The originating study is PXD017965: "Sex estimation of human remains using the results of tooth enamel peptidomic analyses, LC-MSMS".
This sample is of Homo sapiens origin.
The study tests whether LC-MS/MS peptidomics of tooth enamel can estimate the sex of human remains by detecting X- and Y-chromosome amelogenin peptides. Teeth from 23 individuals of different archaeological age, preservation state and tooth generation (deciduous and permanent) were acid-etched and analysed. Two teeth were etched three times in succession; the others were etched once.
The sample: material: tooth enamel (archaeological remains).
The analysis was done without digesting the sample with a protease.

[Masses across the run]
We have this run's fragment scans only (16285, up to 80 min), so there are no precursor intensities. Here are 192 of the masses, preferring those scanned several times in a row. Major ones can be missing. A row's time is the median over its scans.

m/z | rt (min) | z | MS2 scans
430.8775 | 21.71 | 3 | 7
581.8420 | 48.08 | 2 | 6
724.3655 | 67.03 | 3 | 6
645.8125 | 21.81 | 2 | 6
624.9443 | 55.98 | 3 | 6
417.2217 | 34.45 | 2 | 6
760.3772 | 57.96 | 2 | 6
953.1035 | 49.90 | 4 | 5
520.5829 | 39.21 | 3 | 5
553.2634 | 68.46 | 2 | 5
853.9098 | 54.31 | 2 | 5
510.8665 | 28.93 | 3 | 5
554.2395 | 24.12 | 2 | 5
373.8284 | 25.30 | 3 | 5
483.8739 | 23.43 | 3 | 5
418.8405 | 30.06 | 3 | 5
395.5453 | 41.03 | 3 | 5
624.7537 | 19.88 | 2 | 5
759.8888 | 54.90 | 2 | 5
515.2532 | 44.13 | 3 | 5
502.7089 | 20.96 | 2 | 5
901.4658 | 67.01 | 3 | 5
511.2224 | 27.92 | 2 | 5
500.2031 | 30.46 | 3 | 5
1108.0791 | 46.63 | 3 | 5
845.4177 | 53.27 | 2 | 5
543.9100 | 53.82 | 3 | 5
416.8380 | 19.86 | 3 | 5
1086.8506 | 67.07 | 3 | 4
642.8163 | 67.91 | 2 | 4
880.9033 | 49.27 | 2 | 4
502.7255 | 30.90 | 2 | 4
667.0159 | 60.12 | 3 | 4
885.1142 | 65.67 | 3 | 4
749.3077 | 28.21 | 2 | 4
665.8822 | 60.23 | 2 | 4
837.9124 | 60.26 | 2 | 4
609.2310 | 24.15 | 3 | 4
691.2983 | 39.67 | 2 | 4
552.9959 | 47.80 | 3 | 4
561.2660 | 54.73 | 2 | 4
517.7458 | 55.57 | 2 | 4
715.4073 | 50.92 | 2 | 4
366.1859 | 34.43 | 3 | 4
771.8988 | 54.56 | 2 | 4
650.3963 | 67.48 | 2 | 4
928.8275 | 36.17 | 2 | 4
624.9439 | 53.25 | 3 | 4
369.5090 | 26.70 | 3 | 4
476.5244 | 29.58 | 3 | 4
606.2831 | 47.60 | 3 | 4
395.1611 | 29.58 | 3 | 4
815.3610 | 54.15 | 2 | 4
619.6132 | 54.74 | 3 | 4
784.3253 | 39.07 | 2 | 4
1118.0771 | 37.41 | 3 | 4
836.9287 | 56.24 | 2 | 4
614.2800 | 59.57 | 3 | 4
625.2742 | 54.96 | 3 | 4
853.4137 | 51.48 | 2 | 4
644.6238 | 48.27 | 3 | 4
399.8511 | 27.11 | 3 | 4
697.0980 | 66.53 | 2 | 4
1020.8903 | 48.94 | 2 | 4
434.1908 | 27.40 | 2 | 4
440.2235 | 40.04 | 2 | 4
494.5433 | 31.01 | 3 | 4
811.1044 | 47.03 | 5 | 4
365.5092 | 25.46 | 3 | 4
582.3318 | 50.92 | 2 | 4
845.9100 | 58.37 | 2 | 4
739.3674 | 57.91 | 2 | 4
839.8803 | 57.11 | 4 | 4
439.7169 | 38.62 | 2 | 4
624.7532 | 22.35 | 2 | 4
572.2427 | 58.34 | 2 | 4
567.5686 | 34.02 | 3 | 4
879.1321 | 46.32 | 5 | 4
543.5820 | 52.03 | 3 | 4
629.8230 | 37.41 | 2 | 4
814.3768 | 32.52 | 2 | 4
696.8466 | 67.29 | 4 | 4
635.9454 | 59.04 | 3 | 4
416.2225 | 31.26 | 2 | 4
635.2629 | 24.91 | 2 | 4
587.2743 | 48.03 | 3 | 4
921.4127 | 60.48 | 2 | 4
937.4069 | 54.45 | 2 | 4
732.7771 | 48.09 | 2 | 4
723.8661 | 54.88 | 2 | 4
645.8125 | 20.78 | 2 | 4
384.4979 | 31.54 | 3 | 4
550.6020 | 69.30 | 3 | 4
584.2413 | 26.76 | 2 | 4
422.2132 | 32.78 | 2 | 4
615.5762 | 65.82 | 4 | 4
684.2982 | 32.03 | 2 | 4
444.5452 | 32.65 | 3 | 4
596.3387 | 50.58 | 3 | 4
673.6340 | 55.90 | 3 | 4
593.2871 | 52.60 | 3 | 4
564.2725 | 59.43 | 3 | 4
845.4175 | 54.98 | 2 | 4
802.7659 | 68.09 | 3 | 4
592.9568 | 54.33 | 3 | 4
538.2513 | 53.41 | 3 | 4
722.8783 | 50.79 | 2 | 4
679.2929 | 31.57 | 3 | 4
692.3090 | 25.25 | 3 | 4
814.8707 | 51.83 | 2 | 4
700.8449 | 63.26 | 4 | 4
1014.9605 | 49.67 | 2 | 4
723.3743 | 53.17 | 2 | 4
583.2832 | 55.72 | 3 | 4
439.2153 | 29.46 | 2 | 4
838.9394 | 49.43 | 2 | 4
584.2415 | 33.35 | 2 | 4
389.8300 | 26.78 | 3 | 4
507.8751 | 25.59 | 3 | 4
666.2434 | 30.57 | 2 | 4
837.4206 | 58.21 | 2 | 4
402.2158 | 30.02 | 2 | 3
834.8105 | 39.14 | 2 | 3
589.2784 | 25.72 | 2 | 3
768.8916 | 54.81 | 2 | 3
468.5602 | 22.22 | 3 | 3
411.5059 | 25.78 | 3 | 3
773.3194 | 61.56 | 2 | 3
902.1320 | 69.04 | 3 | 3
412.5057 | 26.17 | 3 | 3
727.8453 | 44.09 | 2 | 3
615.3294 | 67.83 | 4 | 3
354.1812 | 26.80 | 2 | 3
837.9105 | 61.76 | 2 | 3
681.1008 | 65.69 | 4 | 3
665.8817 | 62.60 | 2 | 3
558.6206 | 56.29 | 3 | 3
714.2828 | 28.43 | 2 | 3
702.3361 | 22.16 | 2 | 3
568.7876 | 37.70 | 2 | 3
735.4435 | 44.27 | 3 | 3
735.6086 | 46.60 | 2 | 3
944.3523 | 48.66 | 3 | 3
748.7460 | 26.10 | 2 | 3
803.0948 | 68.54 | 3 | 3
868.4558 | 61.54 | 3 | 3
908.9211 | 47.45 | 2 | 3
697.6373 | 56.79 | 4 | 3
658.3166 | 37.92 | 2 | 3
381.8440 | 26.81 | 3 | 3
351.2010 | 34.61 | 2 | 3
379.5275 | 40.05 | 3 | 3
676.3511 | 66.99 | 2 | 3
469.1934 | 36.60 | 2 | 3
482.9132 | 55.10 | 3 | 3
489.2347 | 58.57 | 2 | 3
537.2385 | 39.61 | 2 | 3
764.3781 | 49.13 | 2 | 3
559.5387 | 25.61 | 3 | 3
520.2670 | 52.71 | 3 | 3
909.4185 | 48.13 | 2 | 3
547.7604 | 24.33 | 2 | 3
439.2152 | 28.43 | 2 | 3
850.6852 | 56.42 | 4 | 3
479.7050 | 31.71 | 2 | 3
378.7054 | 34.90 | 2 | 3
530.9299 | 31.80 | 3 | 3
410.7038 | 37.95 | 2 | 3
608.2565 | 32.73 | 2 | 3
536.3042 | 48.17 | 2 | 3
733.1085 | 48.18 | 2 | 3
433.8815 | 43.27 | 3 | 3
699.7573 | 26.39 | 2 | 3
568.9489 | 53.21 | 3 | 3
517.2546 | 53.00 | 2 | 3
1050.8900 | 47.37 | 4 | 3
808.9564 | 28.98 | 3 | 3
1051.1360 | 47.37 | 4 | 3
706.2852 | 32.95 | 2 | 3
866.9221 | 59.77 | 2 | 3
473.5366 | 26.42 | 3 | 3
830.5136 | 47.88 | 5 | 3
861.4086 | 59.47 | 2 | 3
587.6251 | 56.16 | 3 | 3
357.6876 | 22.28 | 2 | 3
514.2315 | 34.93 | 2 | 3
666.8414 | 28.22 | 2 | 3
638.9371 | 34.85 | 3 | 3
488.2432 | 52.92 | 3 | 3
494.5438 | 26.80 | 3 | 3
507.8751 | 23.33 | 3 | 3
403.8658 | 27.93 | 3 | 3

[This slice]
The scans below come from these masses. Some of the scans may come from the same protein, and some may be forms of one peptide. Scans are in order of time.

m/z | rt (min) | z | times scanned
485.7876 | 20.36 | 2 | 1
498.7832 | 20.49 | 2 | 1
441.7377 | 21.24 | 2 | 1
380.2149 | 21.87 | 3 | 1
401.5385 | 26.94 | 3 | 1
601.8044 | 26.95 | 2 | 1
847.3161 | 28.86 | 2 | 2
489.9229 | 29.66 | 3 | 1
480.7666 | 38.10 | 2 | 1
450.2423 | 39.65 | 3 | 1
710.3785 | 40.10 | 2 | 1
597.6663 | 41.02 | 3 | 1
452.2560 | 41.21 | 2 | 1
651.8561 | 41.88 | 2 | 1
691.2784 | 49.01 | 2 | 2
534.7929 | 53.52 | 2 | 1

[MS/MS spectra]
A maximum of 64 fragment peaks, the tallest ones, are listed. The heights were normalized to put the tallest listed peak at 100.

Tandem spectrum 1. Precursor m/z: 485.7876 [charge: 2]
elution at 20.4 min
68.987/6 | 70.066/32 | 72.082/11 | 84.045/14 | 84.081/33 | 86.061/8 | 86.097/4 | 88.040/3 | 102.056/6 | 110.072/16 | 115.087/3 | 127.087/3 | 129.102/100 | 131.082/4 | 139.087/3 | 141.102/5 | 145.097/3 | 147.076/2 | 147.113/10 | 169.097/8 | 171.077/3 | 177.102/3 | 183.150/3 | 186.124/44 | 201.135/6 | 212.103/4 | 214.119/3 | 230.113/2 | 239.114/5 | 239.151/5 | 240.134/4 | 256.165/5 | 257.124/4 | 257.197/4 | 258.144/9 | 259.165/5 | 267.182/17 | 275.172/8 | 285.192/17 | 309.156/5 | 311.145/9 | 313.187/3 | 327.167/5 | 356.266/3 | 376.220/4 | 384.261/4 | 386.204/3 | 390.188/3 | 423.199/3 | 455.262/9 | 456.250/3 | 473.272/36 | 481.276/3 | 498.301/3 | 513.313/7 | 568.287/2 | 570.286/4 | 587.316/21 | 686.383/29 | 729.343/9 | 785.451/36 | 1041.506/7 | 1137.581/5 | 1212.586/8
Fragment ions: 70.066 [Imm-P]; 72.082 [Imm-V]; 84.045 [Imm-Q-NH3]; 84.081 [Imm-K-NH3]; 129.102 [y1-H2O]; 147.113 [y1]; 169.097 [b2-NH3]; 186.124 [b2]; 212.103 [int(NP)]; 214.119 [int(VN)]; 230.113 [int(TQ)]; 257.197 [a3]; 258.144 [y2-NH3]; 267.182 [b3-H2O]; 275.172 [y2]; 285.192 [b3]; 309.156 [int(PTQ-H2O)]; 313.187 [int(VVN)]; 327.167 [int(PTQ)]; 356.266 [a4]; 376.220 [y3]; 384.261 [b4]; 455.262 [y4-H2O]; 456.250 [y4-NH3]; 473.272 [y4]; 481.276 [b5-NH3]; 498.301 [b5]; 570.286 [y5-NH3]; 587.316 [y5]; 686.383 [y6]; 785.451 [y7]
Potential peptides:
1. GKVVNPTQK, very high, 99%

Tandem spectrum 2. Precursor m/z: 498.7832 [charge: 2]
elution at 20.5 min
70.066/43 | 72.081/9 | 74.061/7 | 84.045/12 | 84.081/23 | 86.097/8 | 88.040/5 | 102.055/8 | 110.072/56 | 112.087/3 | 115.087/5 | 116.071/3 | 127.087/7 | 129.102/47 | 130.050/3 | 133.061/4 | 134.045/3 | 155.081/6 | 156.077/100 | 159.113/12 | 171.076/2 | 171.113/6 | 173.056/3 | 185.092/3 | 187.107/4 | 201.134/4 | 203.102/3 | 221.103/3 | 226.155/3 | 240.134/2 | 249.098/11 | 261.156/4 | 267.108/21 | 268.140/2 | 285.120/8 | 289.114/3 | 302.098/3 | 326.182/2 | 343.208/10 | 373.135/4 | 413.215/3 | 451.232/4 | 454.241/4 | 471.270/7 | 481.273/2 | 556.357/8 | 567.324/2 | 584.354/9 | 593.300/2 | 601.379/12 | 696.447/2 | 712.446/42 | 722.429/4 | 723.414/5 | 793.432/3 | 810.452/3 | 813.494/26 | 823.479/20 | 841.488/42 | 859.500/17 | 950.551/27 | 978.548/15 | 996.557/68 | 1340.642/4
Fragment ions: 72.081 [Imm-V]; 84.045 [Imm-E-H2O]; 84.081 [Imm-K-NH3]; 86.097 [Imm-L/I]; 102.055 [Imm-E]; 110.072 [Imm-H]; 112.087 [Imm-R-NH3]; 156.077 [y1]; 159.113 [a2]; 187.107 [b2]; 267.108 [y2-H2O]; 285.120 [y2]; 326.182 [b3-NH3]; 343.208 [b3]; 413.215 [y3]; 454.241 [b4-NH3]; 471.270 [b4]; 556.357 [a5]; 567.324 [b5-NH3]; 584.354 [b5]; 712.446 [b6]; 793.432 [y6-NH3]; 810.452 [y6]; 813.494 [a7]; 823.479 [b7-H2O]; 841.488 [b7]; 996.557 [parent]
Potential peptides:
1. SVRQLKEH, very high, 99%

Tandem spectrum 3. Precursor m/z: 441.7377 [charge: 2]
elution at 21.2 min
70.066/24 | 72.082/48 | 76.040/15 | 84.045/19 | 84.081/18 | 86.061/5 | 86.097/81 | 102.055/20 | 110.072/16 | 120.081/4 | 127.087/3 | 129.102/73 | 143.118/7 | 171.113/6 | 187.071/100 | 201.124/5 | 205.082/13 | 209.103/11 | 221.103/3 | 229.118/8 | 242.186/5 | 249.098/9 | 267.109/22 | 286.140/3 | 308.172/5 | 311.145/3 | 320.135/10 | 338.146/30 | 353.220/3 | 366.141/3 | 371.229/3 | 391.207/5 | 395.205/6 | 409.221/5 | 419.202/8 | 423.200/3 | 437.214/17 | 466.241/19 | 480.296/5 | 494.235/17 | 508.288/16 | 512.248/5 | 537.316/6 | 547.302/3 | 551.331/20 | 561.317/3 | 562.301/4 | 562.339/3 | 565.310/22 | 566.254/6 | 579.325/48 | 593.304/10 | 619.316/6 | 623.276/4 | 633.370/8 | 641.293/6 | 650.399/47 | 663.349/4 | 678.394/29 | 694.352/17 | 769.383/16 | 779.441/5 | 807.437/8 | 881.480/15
Fragment ions: 72.082 [Imm-V]; 76.040 [y1]; 84.045 [Imm-E-H2O]; 84.081 [Imm-K-NH3]; 86.097 [Imm-L/I]; 102.055 [Imm-E]; 110.072 [Imm-H]; 143.118 [int(AV-CO)]; 171.113 [int(AV)]; 187.071 [y2-H2O]; 201.124 [int(VE-CO)]; 205.082 [y2]; 209.103 [int(HA)]; 229.118 [int(VE)]; 242.186 [b2]; 249.098 [int(EH-H2O)]; 267.109 [int(EH)]; 286.140 [y3-H2O]; 308.172 [int(HAV)]; 320.135 [int(EHA-H2O)]; 338.146 [int(EHA)]; 353.220 [b3-H2O]; 371.229 [b3]; 395.205 [int(KEH)]; 437.214 [int(EHAV)]; 466.241 [int(KEHA)]; 480.296 [a4]; 494.235 [y5-H2O]; 508.288 [b4]; 512.248 [y5]; 551.331 [a5]; 561.317 [b5-H2O]; 562.301 [b5-NH3]; 579.325 [b5]; 623.276 [y6-H2O]; 641.293 [y6]; 650.399 [a6]; 678.394 [b6]; 769.383 [y7]; 779.441 [a7]; 807.437 [b7]
Potential peptides:
1. LKEHAVEG, very high, 99%

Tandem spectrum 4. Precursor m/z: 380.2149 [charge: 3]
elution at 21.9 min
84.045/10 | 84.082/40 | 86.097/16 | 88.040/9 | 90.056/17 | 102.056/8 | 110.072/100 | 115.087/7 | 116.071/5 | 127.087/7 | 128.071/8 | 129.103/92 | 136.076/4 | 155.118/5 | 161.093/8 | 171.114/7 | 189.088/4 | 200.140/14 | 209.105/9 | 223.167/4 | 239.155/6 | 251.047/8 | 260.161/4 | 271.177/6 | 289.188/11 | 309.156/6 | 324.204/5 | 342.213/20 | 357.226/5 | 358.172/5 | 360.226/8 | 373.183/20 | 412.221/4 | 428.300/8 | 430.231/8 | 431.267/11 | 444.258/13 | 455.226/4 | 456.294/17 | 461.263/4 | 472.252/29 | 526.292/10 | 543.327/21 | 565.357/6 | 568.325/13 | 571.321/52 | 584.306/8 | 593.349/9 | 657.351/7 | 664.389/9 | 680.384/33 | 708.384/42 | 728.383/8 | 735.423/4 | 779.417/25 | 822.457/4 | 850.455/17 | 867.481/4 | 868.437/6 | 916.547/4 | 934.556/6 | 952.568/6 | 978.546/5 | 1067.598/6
Fragment ions: 84.082 [Imm-K-NH3]; 88.040 [a1]; 90.056 [y1]; 110.072 [Imm-H]; 161.093 [y2]; 189.088 [a2]; 200.140 [int(AK)]; 209.105 [int(HA)]; 271.177 [y3-H2O]; 289.188 [y3]; 342.213 [y4-H2O]; 357.226 [int(TRV)]; 360.226 [y4]; 373.183 [b3]; 431.267 [y5]; 444.258 [a4]; 455.226 [b4-NH3]; 456.294 [int(TRVV)]; 472.252 [b4]; 543.327 [a5]; 568.325 [y6]; 571.321 [b5]; 680.384 [a6]; 708.384 [b6]; 779.417 [b7]; 822.457 [a8]; 850.455 [b8]; 978.546 [b9]
Potential peptides:
1. DTRVVHAAKAA, very high, 99%

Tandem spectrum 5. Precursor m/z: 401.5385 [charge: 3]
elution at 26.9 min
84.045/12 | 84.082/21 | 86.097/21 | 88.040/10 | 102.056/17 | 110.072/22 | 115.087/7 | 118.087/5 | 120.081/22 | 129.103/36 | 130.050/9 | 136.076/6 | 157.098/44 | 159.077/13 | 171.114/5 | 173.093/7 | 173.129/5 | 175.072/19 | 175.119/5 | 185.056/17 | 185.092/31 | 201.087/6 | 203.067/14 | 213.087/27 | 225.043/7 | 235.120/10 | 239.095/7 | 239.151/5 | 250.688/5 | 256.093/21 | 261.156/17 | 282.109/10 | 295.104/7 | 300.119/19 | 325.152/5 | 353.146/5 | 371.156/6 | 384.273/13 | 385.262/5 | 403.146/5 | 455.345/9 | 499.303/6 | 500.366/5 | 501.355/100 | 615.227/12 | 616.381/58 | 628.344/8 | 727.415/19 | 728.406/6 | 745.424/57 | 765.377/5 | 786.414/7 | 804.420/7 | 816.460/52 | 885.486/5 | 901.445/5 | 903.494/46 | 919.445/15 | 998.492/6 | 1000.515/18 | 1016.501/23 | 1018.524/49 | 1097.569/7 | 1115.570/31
Fragment ions: 84.045 [Imm-E-H2O]; 84.082 [Imm-K-NH3]; 88.040 [Imm-D]; 102.056 [Imm-E]; 118.087 [y1]; 157.098 [a2]; 159.077 [int(SA)]; 173.093 [int(AE-CO)]; 175.072 [int(DS-CO)]; 185.056 [int(DS-H2O)]; 185.092 [b2]; 201.087 [int(AE)]; 203.067 [int(DS)]; 213.087 [int(PD)]; 282.109 [b3-H2O]; 300.119 [b3]; 371.156 [int(PDSA)]; 384.273 [y3-H2O]; 385.262 [y3-NH3]; 403.146 [int(DSAE)]; 499.303 [int(DVRK)]; 501.355 [y4]; 615.227 [int(PDSAED)]; 616.381 [y5]; 727.415 [y6-H2O]; 728.406 [y6-NH3]; 745.424 [y6]; 816.460 [y7]; 885.486 [y8-H2O]; 903.494 [y8]; 1000.515 [y9-H2O]; 1018.524 [y9]; 1097.569 [y10-H2O]; 1115.570 [y10]
Potential peptides:
1. SPDSAEDVRKV, very high, 99%

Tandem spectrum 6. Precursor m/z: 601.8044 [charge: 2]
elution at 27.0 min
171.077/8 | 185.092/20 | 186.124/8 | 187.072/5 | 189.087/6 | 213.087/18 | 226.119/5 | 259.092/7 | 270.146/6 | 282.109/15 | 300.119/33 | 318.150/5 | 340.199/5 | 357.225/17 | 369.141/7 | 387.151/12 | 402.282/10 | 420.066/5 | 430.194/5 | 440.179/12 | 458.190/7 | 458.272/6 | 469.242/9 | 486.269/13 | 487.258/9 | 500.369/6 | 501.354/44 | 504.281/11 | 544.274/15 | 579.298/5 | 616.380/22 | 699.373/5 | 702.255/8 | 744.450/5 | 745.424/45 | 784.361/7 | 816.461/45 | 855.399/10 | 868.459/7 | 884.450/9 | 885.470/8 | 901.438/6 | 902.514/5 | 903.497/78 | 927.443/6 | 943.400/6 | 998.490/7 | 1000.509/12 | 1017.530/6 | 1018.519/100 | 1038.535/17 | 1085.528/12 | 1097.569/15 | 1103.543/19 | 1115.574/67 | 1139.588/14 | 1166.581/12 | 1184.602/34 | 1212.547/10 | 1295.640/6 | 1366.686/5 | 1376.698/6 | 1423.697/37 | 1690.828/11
The same neutral mass as scan 5, at another charge and at about the same time. The peaks in common include scan 5's b3, y4, y5, y6, y7, y8, y9 and y10.
Fragment ions: 185.092 [b2]; 213.087 [int(PD)]; 282.109 [b3-H2O]; 300.119 [b3]; 369.141 [b4-H2O]; 387.151 [b4]; 402.282 [y3]; 430.194 [a5]; 440.179 [b5-H2O]; 458.190 [b5]; 501.354 [y4]; 616.380 [y5]; 702.255 [b7]; 745.424 [y6]; 816.461 [y7]; 903.497 [y8]; 1000.509 [y9-H2O]; 1018.519 [y9]; 1085.528 [b10]; 1097.569 [y10-H2O]; 1115.574 [y10]
Potential peptides:
1. SPDSAEDVRKV, very high, 99%

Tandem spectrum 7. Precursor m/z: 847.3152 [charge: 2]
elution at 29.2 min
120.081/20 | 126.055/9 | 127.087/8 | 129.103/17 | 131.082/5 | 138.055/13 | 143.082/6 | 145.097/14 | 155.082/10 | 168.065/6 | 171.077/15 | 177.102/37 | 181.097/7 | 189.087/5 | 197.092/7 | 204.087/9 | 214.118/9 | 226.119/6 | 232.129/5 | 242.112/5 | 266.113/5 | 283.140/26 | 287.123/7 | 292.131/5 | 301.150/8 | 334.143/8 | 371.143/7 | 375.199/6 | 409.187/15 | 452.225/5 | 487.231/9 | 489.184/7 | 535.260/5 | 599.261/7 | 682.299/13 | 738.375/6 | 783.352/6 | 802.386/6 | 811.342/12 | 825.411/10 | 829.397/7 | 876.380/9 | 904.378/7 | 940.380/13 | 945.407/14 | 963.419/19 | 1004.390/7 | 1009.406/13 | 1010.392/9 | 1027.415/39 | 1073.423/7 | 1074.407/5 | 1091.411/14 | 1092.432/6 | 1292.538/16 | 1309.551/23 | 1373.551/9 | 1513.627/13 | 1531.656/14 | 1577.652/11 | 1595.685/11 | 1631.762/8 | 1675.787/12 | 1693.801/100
Fragment ions: -
Potential peptides: not identified

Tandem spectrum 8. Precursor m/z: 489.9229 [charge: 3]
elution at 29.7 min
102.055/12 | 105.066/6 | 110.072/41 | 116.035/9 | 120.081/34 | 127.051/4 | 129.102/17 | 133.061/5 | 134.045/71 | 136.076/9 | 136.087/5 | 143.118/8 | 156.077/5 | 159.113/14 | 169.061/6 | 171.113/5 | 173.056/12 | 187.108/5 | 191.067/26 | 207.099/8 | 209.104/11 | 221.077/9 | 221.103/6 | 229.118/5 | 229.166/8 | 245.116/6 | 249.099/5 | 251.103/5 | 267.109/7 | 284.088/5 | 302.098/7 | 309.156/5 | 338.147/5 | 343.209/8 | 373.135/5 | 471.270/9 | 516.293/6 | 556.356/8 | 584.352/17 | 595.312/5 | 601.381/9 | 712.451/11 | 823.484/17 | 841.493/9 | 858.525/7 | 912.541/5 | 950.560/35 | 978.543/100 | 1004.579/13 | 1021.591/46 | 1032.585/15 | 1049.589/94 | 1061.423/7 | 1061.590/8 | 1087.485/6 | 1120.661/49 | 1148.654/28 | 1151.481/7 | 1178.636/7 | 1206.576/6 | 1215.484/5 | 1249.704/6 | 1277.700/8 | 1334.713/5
Relative to scan 2, this peptide measures about 471.20 Da heavier. The peaks in common include scan 2's b2, b3, b4, b5, b6 and b7.
Fragment ions: 102.055 [Imm-E]; 110.072 [Imm-H]; 116.035 [y1-H2O]; 134.045 [y1]; 143.118 [int(AV-CO)]; 159.113 [a2]; 171.113 [int(AV)]; 173.056 [y2-H2O]; 187.108 [b2]; 191.067 [y2]; 209.104 [int(HA)]; 229.118 [int(VE)]; 249.099 [int(EH-H2O)]; 267.109 [int(EH)]; 302.098 [y3-H2O]; 338.147 [int(EHA)]; 343.209 [b3]; 471.270 [b4]; 516.293 [b9-H2O(2+)]; 556.356 [a5]; 584.352 [b5]; 712.451 [b6]; 823.484 [b7-H2O]; 841.493 [b7]; 950.560 [a8]; 978.543 [b8]; 1021.591 [a9]; 1049.589 [b9]; 1120.661 [a10]; 1148.654 [b10]; 1249.704 [a11]; 1277.700 [b11]; 1334.713 [b12]
Potential peptides:
1. SVRQLKEHAVEGD, very high, 99%

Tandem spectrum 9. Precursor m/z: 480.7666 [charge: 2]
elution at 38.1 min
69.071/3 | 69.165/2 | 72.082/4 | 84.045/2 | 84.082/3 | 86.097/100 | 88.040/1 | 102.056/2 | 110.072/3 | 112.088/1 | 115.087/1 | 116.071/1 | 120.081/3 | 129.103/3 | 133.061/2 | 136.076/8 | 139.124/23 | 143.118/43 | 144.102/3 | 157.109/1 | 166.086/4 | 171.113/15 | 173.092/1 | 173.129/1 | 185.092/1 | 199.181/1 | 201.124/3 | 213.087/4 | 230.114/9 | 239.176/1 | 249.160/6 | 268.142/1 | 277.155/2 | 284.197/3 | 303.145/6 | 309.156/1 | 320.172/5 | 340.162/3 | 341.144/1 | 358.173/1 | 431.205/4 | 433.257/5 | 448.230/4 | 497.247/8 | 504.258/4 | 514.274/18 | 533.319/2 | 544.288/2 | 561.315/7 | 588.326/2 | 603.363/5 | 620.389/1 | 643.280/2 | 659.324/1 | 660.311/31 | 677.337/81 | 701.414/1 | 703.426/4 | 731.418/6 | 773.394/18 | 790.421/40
Fragment ions: 84.045 [Imm-Q-NH3]; 86.097 [Imm-L/I]; 112.088 [Imm-R-NH3]; 133.061 [y1]; 136.076 [Imm-Y]; 143.118 [a2]; 171.113 [b2]; 213.087 [y2-NH3]; 230.114 [y2]; 249.160 [int(IY-CO)]; 277.155 [int(IY)]; 284.197 [b3]; 320.172 [int(YR)]; 340.162 [y3-H2O]; 341.144 [y3-NH3]; 358.173 [y3]; 433.257 [int(IYR)]; 448.230 [int(YRQ)]; 497.247 [y4-NH3]; 514.274 [y4]; 561.315 [int(IYRQ)]; 603.363 [b5]; 660.311 [y5-NH3]; 677.337 [y5]; 703.426 [a6]; 731.418 [b6]; 773.394 [y6-NH3]; 790.421 [y6]
Potential peptides:
1. GLIYRQPN, very high, 99%

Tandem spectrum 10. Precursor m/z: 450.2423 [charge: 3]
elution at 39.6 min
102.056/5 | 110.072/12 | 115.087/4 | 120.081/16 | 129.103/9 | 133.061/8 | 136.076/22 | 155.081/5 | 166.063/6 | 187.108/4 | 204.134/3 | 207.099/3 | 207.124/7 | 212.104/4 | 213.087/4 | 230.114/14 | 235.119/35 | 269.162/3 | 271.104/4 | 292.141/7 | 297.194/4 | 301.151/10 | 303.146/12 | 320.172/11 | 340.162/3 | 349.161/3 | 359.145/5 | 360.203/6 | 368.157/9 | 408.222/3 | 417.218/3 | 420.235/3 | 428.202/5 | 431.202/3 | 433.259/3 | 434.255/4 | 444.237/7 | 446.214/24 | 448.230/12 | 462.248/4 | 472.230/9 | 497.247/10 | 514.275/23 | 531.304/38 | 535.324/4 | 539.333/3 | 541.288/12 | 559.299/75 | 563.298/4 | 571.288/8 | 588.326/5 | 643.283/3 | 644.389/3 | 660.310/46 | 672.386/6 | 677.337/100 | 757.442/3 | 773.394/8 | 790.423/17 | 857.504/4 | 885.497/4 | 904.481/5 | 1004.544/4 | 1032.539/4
Compared with scan 9, this peptide measures about 388.19 Da heavier. The peaks in common include that scan's y1, y2, y4, y5 and y6. Moved by the same mass: that scan's b2 to 559.299 (b6 here), b3 to 672.386 (b7 here).
Fragment ions: 110.072 [Imm-H]; 133.061 [y1]; 136.076 [Imm-Y]; 155.081 [int(GP)]; 207.124 [a2]; 212.104 [y2-H2O]; 213.087 [y2-NH3]; 230.114 [y2]; 235.119 [b2]; 292.141 [b3]; 320.172 [int(YR)]; 340.162 [y3-H2O]; 349.161 [int(HGPG)]; 428.202 [b5-H2O]; 433.259 [int(IYR)]; 444.237 [parent-H2O(3+)]; 446.214 [b5]; 448.230 [int(YRQ)]; 497.247 [y4-NH3]; 514.275 [y4]; 531.304 [a6]; 541.288 [b6-H2O]; 559.299 [b6]; 644.389 [a7]; 660.310 [y5-NH3]; 672.386 [b7]; 677.337 [y5]; 773.394 [y6-NH3]; 790.423 [y6]
Potential peptides:
1. PHGPGLIYRQPN, very high, 99%

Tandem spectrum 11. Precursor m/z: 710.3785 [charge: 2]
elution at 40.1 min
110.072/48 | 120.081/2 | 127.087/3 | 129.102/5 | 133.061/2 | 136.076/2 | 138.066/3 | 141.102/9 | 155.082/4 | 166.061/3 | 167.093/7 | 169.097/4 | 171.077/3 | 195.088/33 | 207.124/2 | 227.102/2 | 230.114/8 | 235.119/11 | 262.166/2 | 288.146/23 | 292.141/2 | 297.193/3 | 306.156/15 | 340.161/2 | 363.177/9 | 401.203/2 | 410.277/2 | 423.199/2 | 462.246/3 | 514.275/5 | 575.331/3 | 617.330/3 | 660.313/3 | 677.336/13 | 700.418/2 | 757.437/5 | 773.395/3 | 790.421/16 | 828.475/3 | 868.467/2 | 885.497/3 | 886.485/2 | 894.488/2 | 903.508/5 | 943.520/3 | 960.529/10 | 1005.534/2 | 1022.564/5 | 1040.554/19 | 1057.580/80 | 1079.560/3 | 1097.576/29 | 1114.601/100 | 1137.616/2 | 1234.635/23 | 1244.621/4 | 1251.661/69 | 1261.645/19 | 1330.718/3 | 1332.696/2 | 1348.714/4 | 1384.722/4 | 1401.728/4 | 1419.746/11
Relative to scan 10, the neutral mass is about 71.04 Da heavier. The peaks in common include that scan's y1, y2, y4, y5 and y6. Moved by the same mass: scan 10's b2 to 306.156 (b3 here), b3 to 363.177 (b4 here).
Fragment ions: 110.072 [Imm-H]; 127.087 [int(GP-CO)]; 133.061 [y1]; 136.076 [Imm-Y]; 141.102 [a2]; 155.082 [int(GP)]; 167.093 [int(HG-CO)]; 169.097 [b2]; 195.088 [int(HG)]; 207.124 [int(PH-CO)]; 230.114 [y2]; 235.119 [int(PH)]; 288.146 [b3-H2O]; 292.141 [int(PHG)]; 306.156 [b3]; 340.161 [y3-H2O]; 363.177 [b4]; 514.275 [y4]; 660.313 [y5-NH3]; 677.336 [y5]; 700.418 [int(PGLIYR)]; 773.395 [y6-NH3]; 790.421 [y6]; 886.485 [y7-NH3]; 903.508 [y7]; 960.529 [y8]; 1040.554 [y9-NH3]; 1057.580 [y9]; 1097.576 [y10-NH3]; 1114.601 [y10]; 1234.635 [y11-NH3]; 1251.661 [y11]; 1348.714 [y12]; 1419.746 [parent]
Potential peptides:
1. APHGPGLIYRQPN, very high, 99%

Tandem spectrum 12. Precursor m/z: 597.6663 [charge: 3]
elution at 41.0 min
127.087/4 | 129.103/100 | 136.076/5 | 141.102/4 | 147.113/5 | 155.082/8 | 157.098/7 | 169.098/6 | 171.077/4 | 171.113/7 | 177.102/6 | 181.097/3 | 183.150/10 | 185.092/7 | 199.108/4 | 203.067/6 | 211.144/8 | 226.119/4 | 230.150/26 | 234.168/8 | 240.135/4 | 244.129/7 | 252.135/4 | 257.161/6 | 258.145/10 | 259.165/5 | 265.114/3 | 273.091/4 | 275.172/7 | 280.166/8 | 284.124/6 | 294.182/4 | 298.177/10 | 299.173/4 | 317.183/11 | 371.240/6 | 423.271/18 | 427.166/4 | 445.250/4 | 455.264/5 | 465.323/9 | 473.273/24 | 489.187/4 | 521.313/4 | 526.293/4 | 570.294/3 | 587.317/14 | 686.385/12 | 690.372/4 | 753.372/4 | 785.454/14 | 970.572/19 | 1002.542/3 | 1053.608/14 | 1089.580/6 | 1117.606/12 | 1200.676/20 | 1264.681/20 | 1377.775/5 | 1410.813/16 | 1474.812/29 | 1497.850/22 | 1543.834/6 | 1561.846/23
Compared with scan 1, the neutral mass is about 820.42 Da heavier. The peaks in common include scan 1's y1, y2, y4, y5, y6 and y7.
Fragment ions: 129.103 [y1-H2O]; 147.113 [y1]; 199.108 [b4-NH3(2+)]; 230.150 [b2]; 257.161 [y2-H2O]; 258.145 [y2-NH3]; 275.172 [y2]; 280.166 [int(SPL-H2O)]; 298.177 [int(SPL)]; 299.173 [b3-H2O]; 317.183 [b3]; 455.264 [y4-H2O]; 473.273 [y4]; 570.294 [y5-NH3]; 587.317 [y5]; 686.385 [y6]; 785.454 [y7]; 970.572 [y9]; 1053.608 [y10-CH4SO]; 1117.606 [y10]; 1200.676 [y11-CH4SO]; 1264.681 [y11]; 1410.813 [y13-CH4SO]; 1474.812 [y13]; 1497.850 [y14-CH4SO]; 1543.834 [y14-H2O]; 1561.846 [y14]
Potential peptides:
1. TKSPLFM(+15.99)GKVVNPTQK, very high, 99%

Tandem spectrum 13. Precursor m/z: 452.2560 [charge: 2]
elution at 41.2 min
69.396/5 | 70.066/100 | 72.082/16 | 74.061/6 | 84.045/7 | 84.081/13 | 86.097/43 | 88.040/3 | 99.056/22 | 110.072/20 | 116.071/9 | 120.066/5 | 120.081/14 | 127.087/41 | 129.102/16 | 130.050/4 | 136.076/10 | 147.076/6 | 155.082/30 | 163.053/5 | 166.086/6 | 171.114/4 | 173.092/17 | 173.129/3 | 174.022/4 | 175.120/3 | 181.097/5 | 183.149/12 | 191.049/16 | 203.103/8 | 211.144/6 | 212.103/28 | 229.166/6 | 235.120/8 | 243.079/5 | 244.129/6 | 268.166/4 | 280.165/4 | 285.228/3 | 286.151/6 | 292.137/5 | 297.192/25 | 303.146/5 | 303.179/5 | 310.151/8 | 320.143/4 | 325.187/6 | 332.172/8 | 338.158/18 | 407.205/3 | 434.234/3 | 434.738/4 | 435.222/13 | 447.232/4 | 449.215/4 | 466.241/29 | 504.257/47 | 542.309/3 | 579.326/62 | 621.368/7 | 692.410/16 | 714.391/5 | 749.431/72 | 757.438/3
Fragment ions: 70.066 [Imm-P]; 84.045 [Imm-Q-NH3]; 86.097 [Imm-L/I]; 127.087 [a2]; 130.050 [y1-NH3]; 136.076 [Imm-Y]; 147.076 [y1]; 155.082 [b2]; 171.114 [int(GL)]; 212.103 [b3]; 268.166 [int(PGL)]; 286.151 [y2-NH3]; 297.192 [a4]; 303.179 [y2]; 325.187 [b4]; 449.215 [y3-NH3]; 466.241 [y3]; 579.326 [y4]; 692.410 [y5]; 749.431 [y6]; 757.438 [b7]
Potential peptides:
1. GPGLIYRQ, high, 95%

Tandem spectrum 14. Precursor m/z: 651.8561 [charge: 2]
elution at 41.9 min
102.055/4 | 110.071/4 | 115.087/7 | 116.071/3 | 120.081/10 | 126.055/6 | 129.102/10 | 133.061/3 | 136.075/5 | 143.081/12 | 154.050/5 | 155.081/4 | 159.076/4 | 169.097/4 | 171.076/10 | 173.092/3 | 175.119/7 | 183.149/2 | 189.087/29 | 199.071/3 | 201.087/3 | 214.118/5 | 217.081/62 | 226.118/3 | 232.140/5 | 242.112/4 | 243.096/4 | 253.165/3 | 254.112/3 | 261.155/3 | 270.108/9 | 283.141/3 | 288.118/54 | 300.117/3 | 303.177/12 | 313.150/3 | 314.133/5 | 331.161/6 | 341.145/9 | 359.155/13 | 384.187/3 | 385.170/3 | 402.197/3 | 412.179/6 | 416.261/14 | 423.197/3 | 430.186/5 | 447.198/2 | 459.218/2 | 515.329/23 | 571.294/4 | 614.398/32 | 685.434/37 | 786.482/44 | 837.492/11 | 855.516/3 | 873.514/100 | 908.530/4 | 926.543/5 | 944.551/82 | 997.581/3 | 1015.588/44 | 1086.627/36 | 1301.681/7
Fragment ions: 102.055 [Imm-E]; 115.087 [int(AA-CO)]; 143.081 [int(AA)]; 155.081 [int(TA-H2O)]; 159.076 [int(AS)]; 173.092 [int(TA)]; 175.119 [y1]; 189.087 [a2]; 199.071 [b2-H2O]; 201.087 [int(EA)]; 214.118 [int(AAA)]; 217.081 [b2]; 232.140 [y2]; 270.108 [b3-H2O]; 288.118 [b3]; 303.177 [y3]; 331.161 [a4]; 341.145 [b4-H2O]; 359.155 [b4]; 412.179 [b5-H2O]; 416.261 [y4]; 515.329 [y5]; 614.398 [y6]; 685.434 [y7]; 786.482 [y8]; 873.514 [y9]; 926.543 [y10-H2O]; 944.551 [y10]; 997.581 [y11-H2O]; 1015.588 [y11]; 1086.627 [y12]
Potential peptides:
1. SEAAASTAVVIAGR, very high, 99%

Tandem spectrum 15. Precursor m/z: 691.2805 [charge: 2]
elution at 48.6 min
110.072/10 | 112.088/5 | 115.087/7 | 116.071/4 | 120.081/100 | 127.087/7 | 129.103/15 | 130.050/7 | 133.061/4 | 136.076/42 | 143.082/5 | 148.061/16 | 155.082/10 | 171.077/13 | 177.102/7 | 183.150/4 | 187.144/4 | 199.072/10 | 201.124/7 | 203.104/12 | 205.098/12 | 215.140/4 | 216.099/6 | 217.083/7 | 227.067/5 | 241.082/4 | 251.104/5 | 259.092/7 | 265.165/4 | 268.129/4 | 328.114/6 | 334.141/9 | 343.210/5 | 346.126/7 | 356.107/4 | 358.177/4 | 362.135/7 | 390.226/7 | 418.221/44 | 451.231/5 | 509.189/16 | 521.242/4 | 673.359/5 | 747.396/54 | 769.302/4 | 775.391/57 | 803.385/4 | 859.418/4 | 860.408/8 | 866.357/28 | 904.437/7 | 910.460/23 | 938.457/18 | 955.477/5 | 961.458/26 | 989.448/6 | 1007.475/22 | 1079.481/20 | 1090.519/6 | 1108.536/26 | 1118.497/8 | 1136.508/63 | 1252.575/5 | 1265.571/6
Fragment ions: -
Potential peptides: no reliable match

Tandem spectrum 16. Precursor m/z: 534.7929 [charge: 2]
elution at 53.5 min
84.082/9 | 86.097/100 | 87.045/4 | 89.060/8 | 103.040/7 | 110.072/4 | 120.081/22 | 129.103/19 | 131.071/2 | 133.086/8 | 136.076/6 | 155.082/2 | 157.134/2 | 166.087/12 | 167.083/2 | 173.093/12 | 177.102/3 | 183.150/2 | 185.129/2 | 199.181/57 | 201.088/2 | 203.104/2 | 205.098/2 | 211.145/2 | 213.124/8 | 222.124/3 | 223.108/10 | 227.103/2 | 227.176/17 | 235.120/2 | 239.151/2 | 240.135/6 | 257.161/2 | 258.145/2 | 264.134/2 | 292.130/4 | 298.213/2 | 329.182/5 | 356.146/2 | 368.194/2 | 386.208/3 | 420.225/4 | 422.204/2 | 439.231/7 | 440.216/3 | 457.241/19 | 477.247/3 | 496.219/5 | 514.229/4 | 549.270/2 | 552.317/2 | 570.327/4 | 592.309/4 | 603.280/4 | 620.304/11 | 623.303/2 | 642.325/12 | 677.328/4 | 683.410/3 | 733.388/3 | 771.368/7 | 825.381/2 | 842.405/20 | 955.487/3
Fragment ions: 84.082 [Imm-K-NH3]; 86.097 [Imm-L/I]; 120.081 [Imm-F]; 136.076 [Imm-Y]; 157.134 [int(LA-CO)]; 166.087 [y1]; 173.093 [int(AE-CO)]; 185.129 [int(LA)]; 199.181 [a2]; 201.088 [int(AE)]; 205.098 [y2-H2O]; 223.108 [y2]; 227.176 [b2]; 240.135 [int(EK-H2O)]; 257.161 [int(KQ)]; 258.145 [int(EK)]; 264.134 [int(QY-CO)]; 292.130 [int(QY)]; 298.213 [b3]; 329.182 [int(AEK)]; 420.225 [int(KQY)]; 457.241 [int(AEKQ)]; 477.247 [int(KQYG)]; 496.219 [y4-H2O]; 514.229 [y4]; 549.270 [int(EKQY)]; 642.325 [y5]; 683.410 [b6]; 771.368 [y6]; 825.381 [y7-NH3]; 842.405 [y7]; 955.487 [y8]
Potential peptides:
1. LLAEKQYGF, very high, 99%

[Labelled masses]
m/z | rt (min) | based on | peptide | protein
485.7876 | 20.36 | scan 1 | GKVVNPTQK | SERPINA1 (or a close relative)
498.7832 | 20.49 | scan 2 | SVRQLKEH | AHSG
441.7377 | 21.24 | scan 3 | LKEHAVEG | AHSG
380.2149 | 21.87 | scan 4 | DTRVVHAAKAA | AHSG
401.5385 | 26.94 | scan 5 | SPDSAEDVRKV | AHSG
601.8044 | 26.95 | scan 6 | SPDSAEDVRKV | AHSG
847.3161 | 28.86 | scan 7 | unlabelled | -
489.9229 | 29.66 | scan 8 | SVRQLKEHAVEGD | AHSG
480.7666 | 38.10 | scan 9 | GLIYRQPN | AHSG
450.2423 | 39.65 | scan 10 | PHGPGLIYRQPN | AHSG
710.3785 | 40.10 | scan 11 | APHGPGLIYRQPN | AHSG
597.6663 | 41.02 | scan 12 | TKSPLFM(+15.99)GKVVNPTQK | SERPINA1
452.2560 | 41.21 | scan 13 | GPGLIYRQ | AHSG
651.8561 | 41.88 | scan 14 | SEAAASTAVVIAGR | SERPINC1
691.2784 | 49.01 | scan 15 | unlabelled | -
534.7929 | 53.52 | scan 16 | LLAEKQYGF | AHSG

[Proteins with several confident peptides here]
- Scans 1 and 12: 2 peptides of Alpha-1-antitrypsin (SERPINA1, P01009). These scans cover residues 403-418 of its 418 residues. 1 of the peptides could also come from a close relative.
- Scans 2, 3, 4, 5, 6, 8, 9, 10, 11, 13 and 16: 10 peptides of Alpha-2-HS-glycoprotein (AHSG, P02765). These scans cover residues 19-31, 101-113, 135-145, 157-167 and 221-229 of its 367 residues.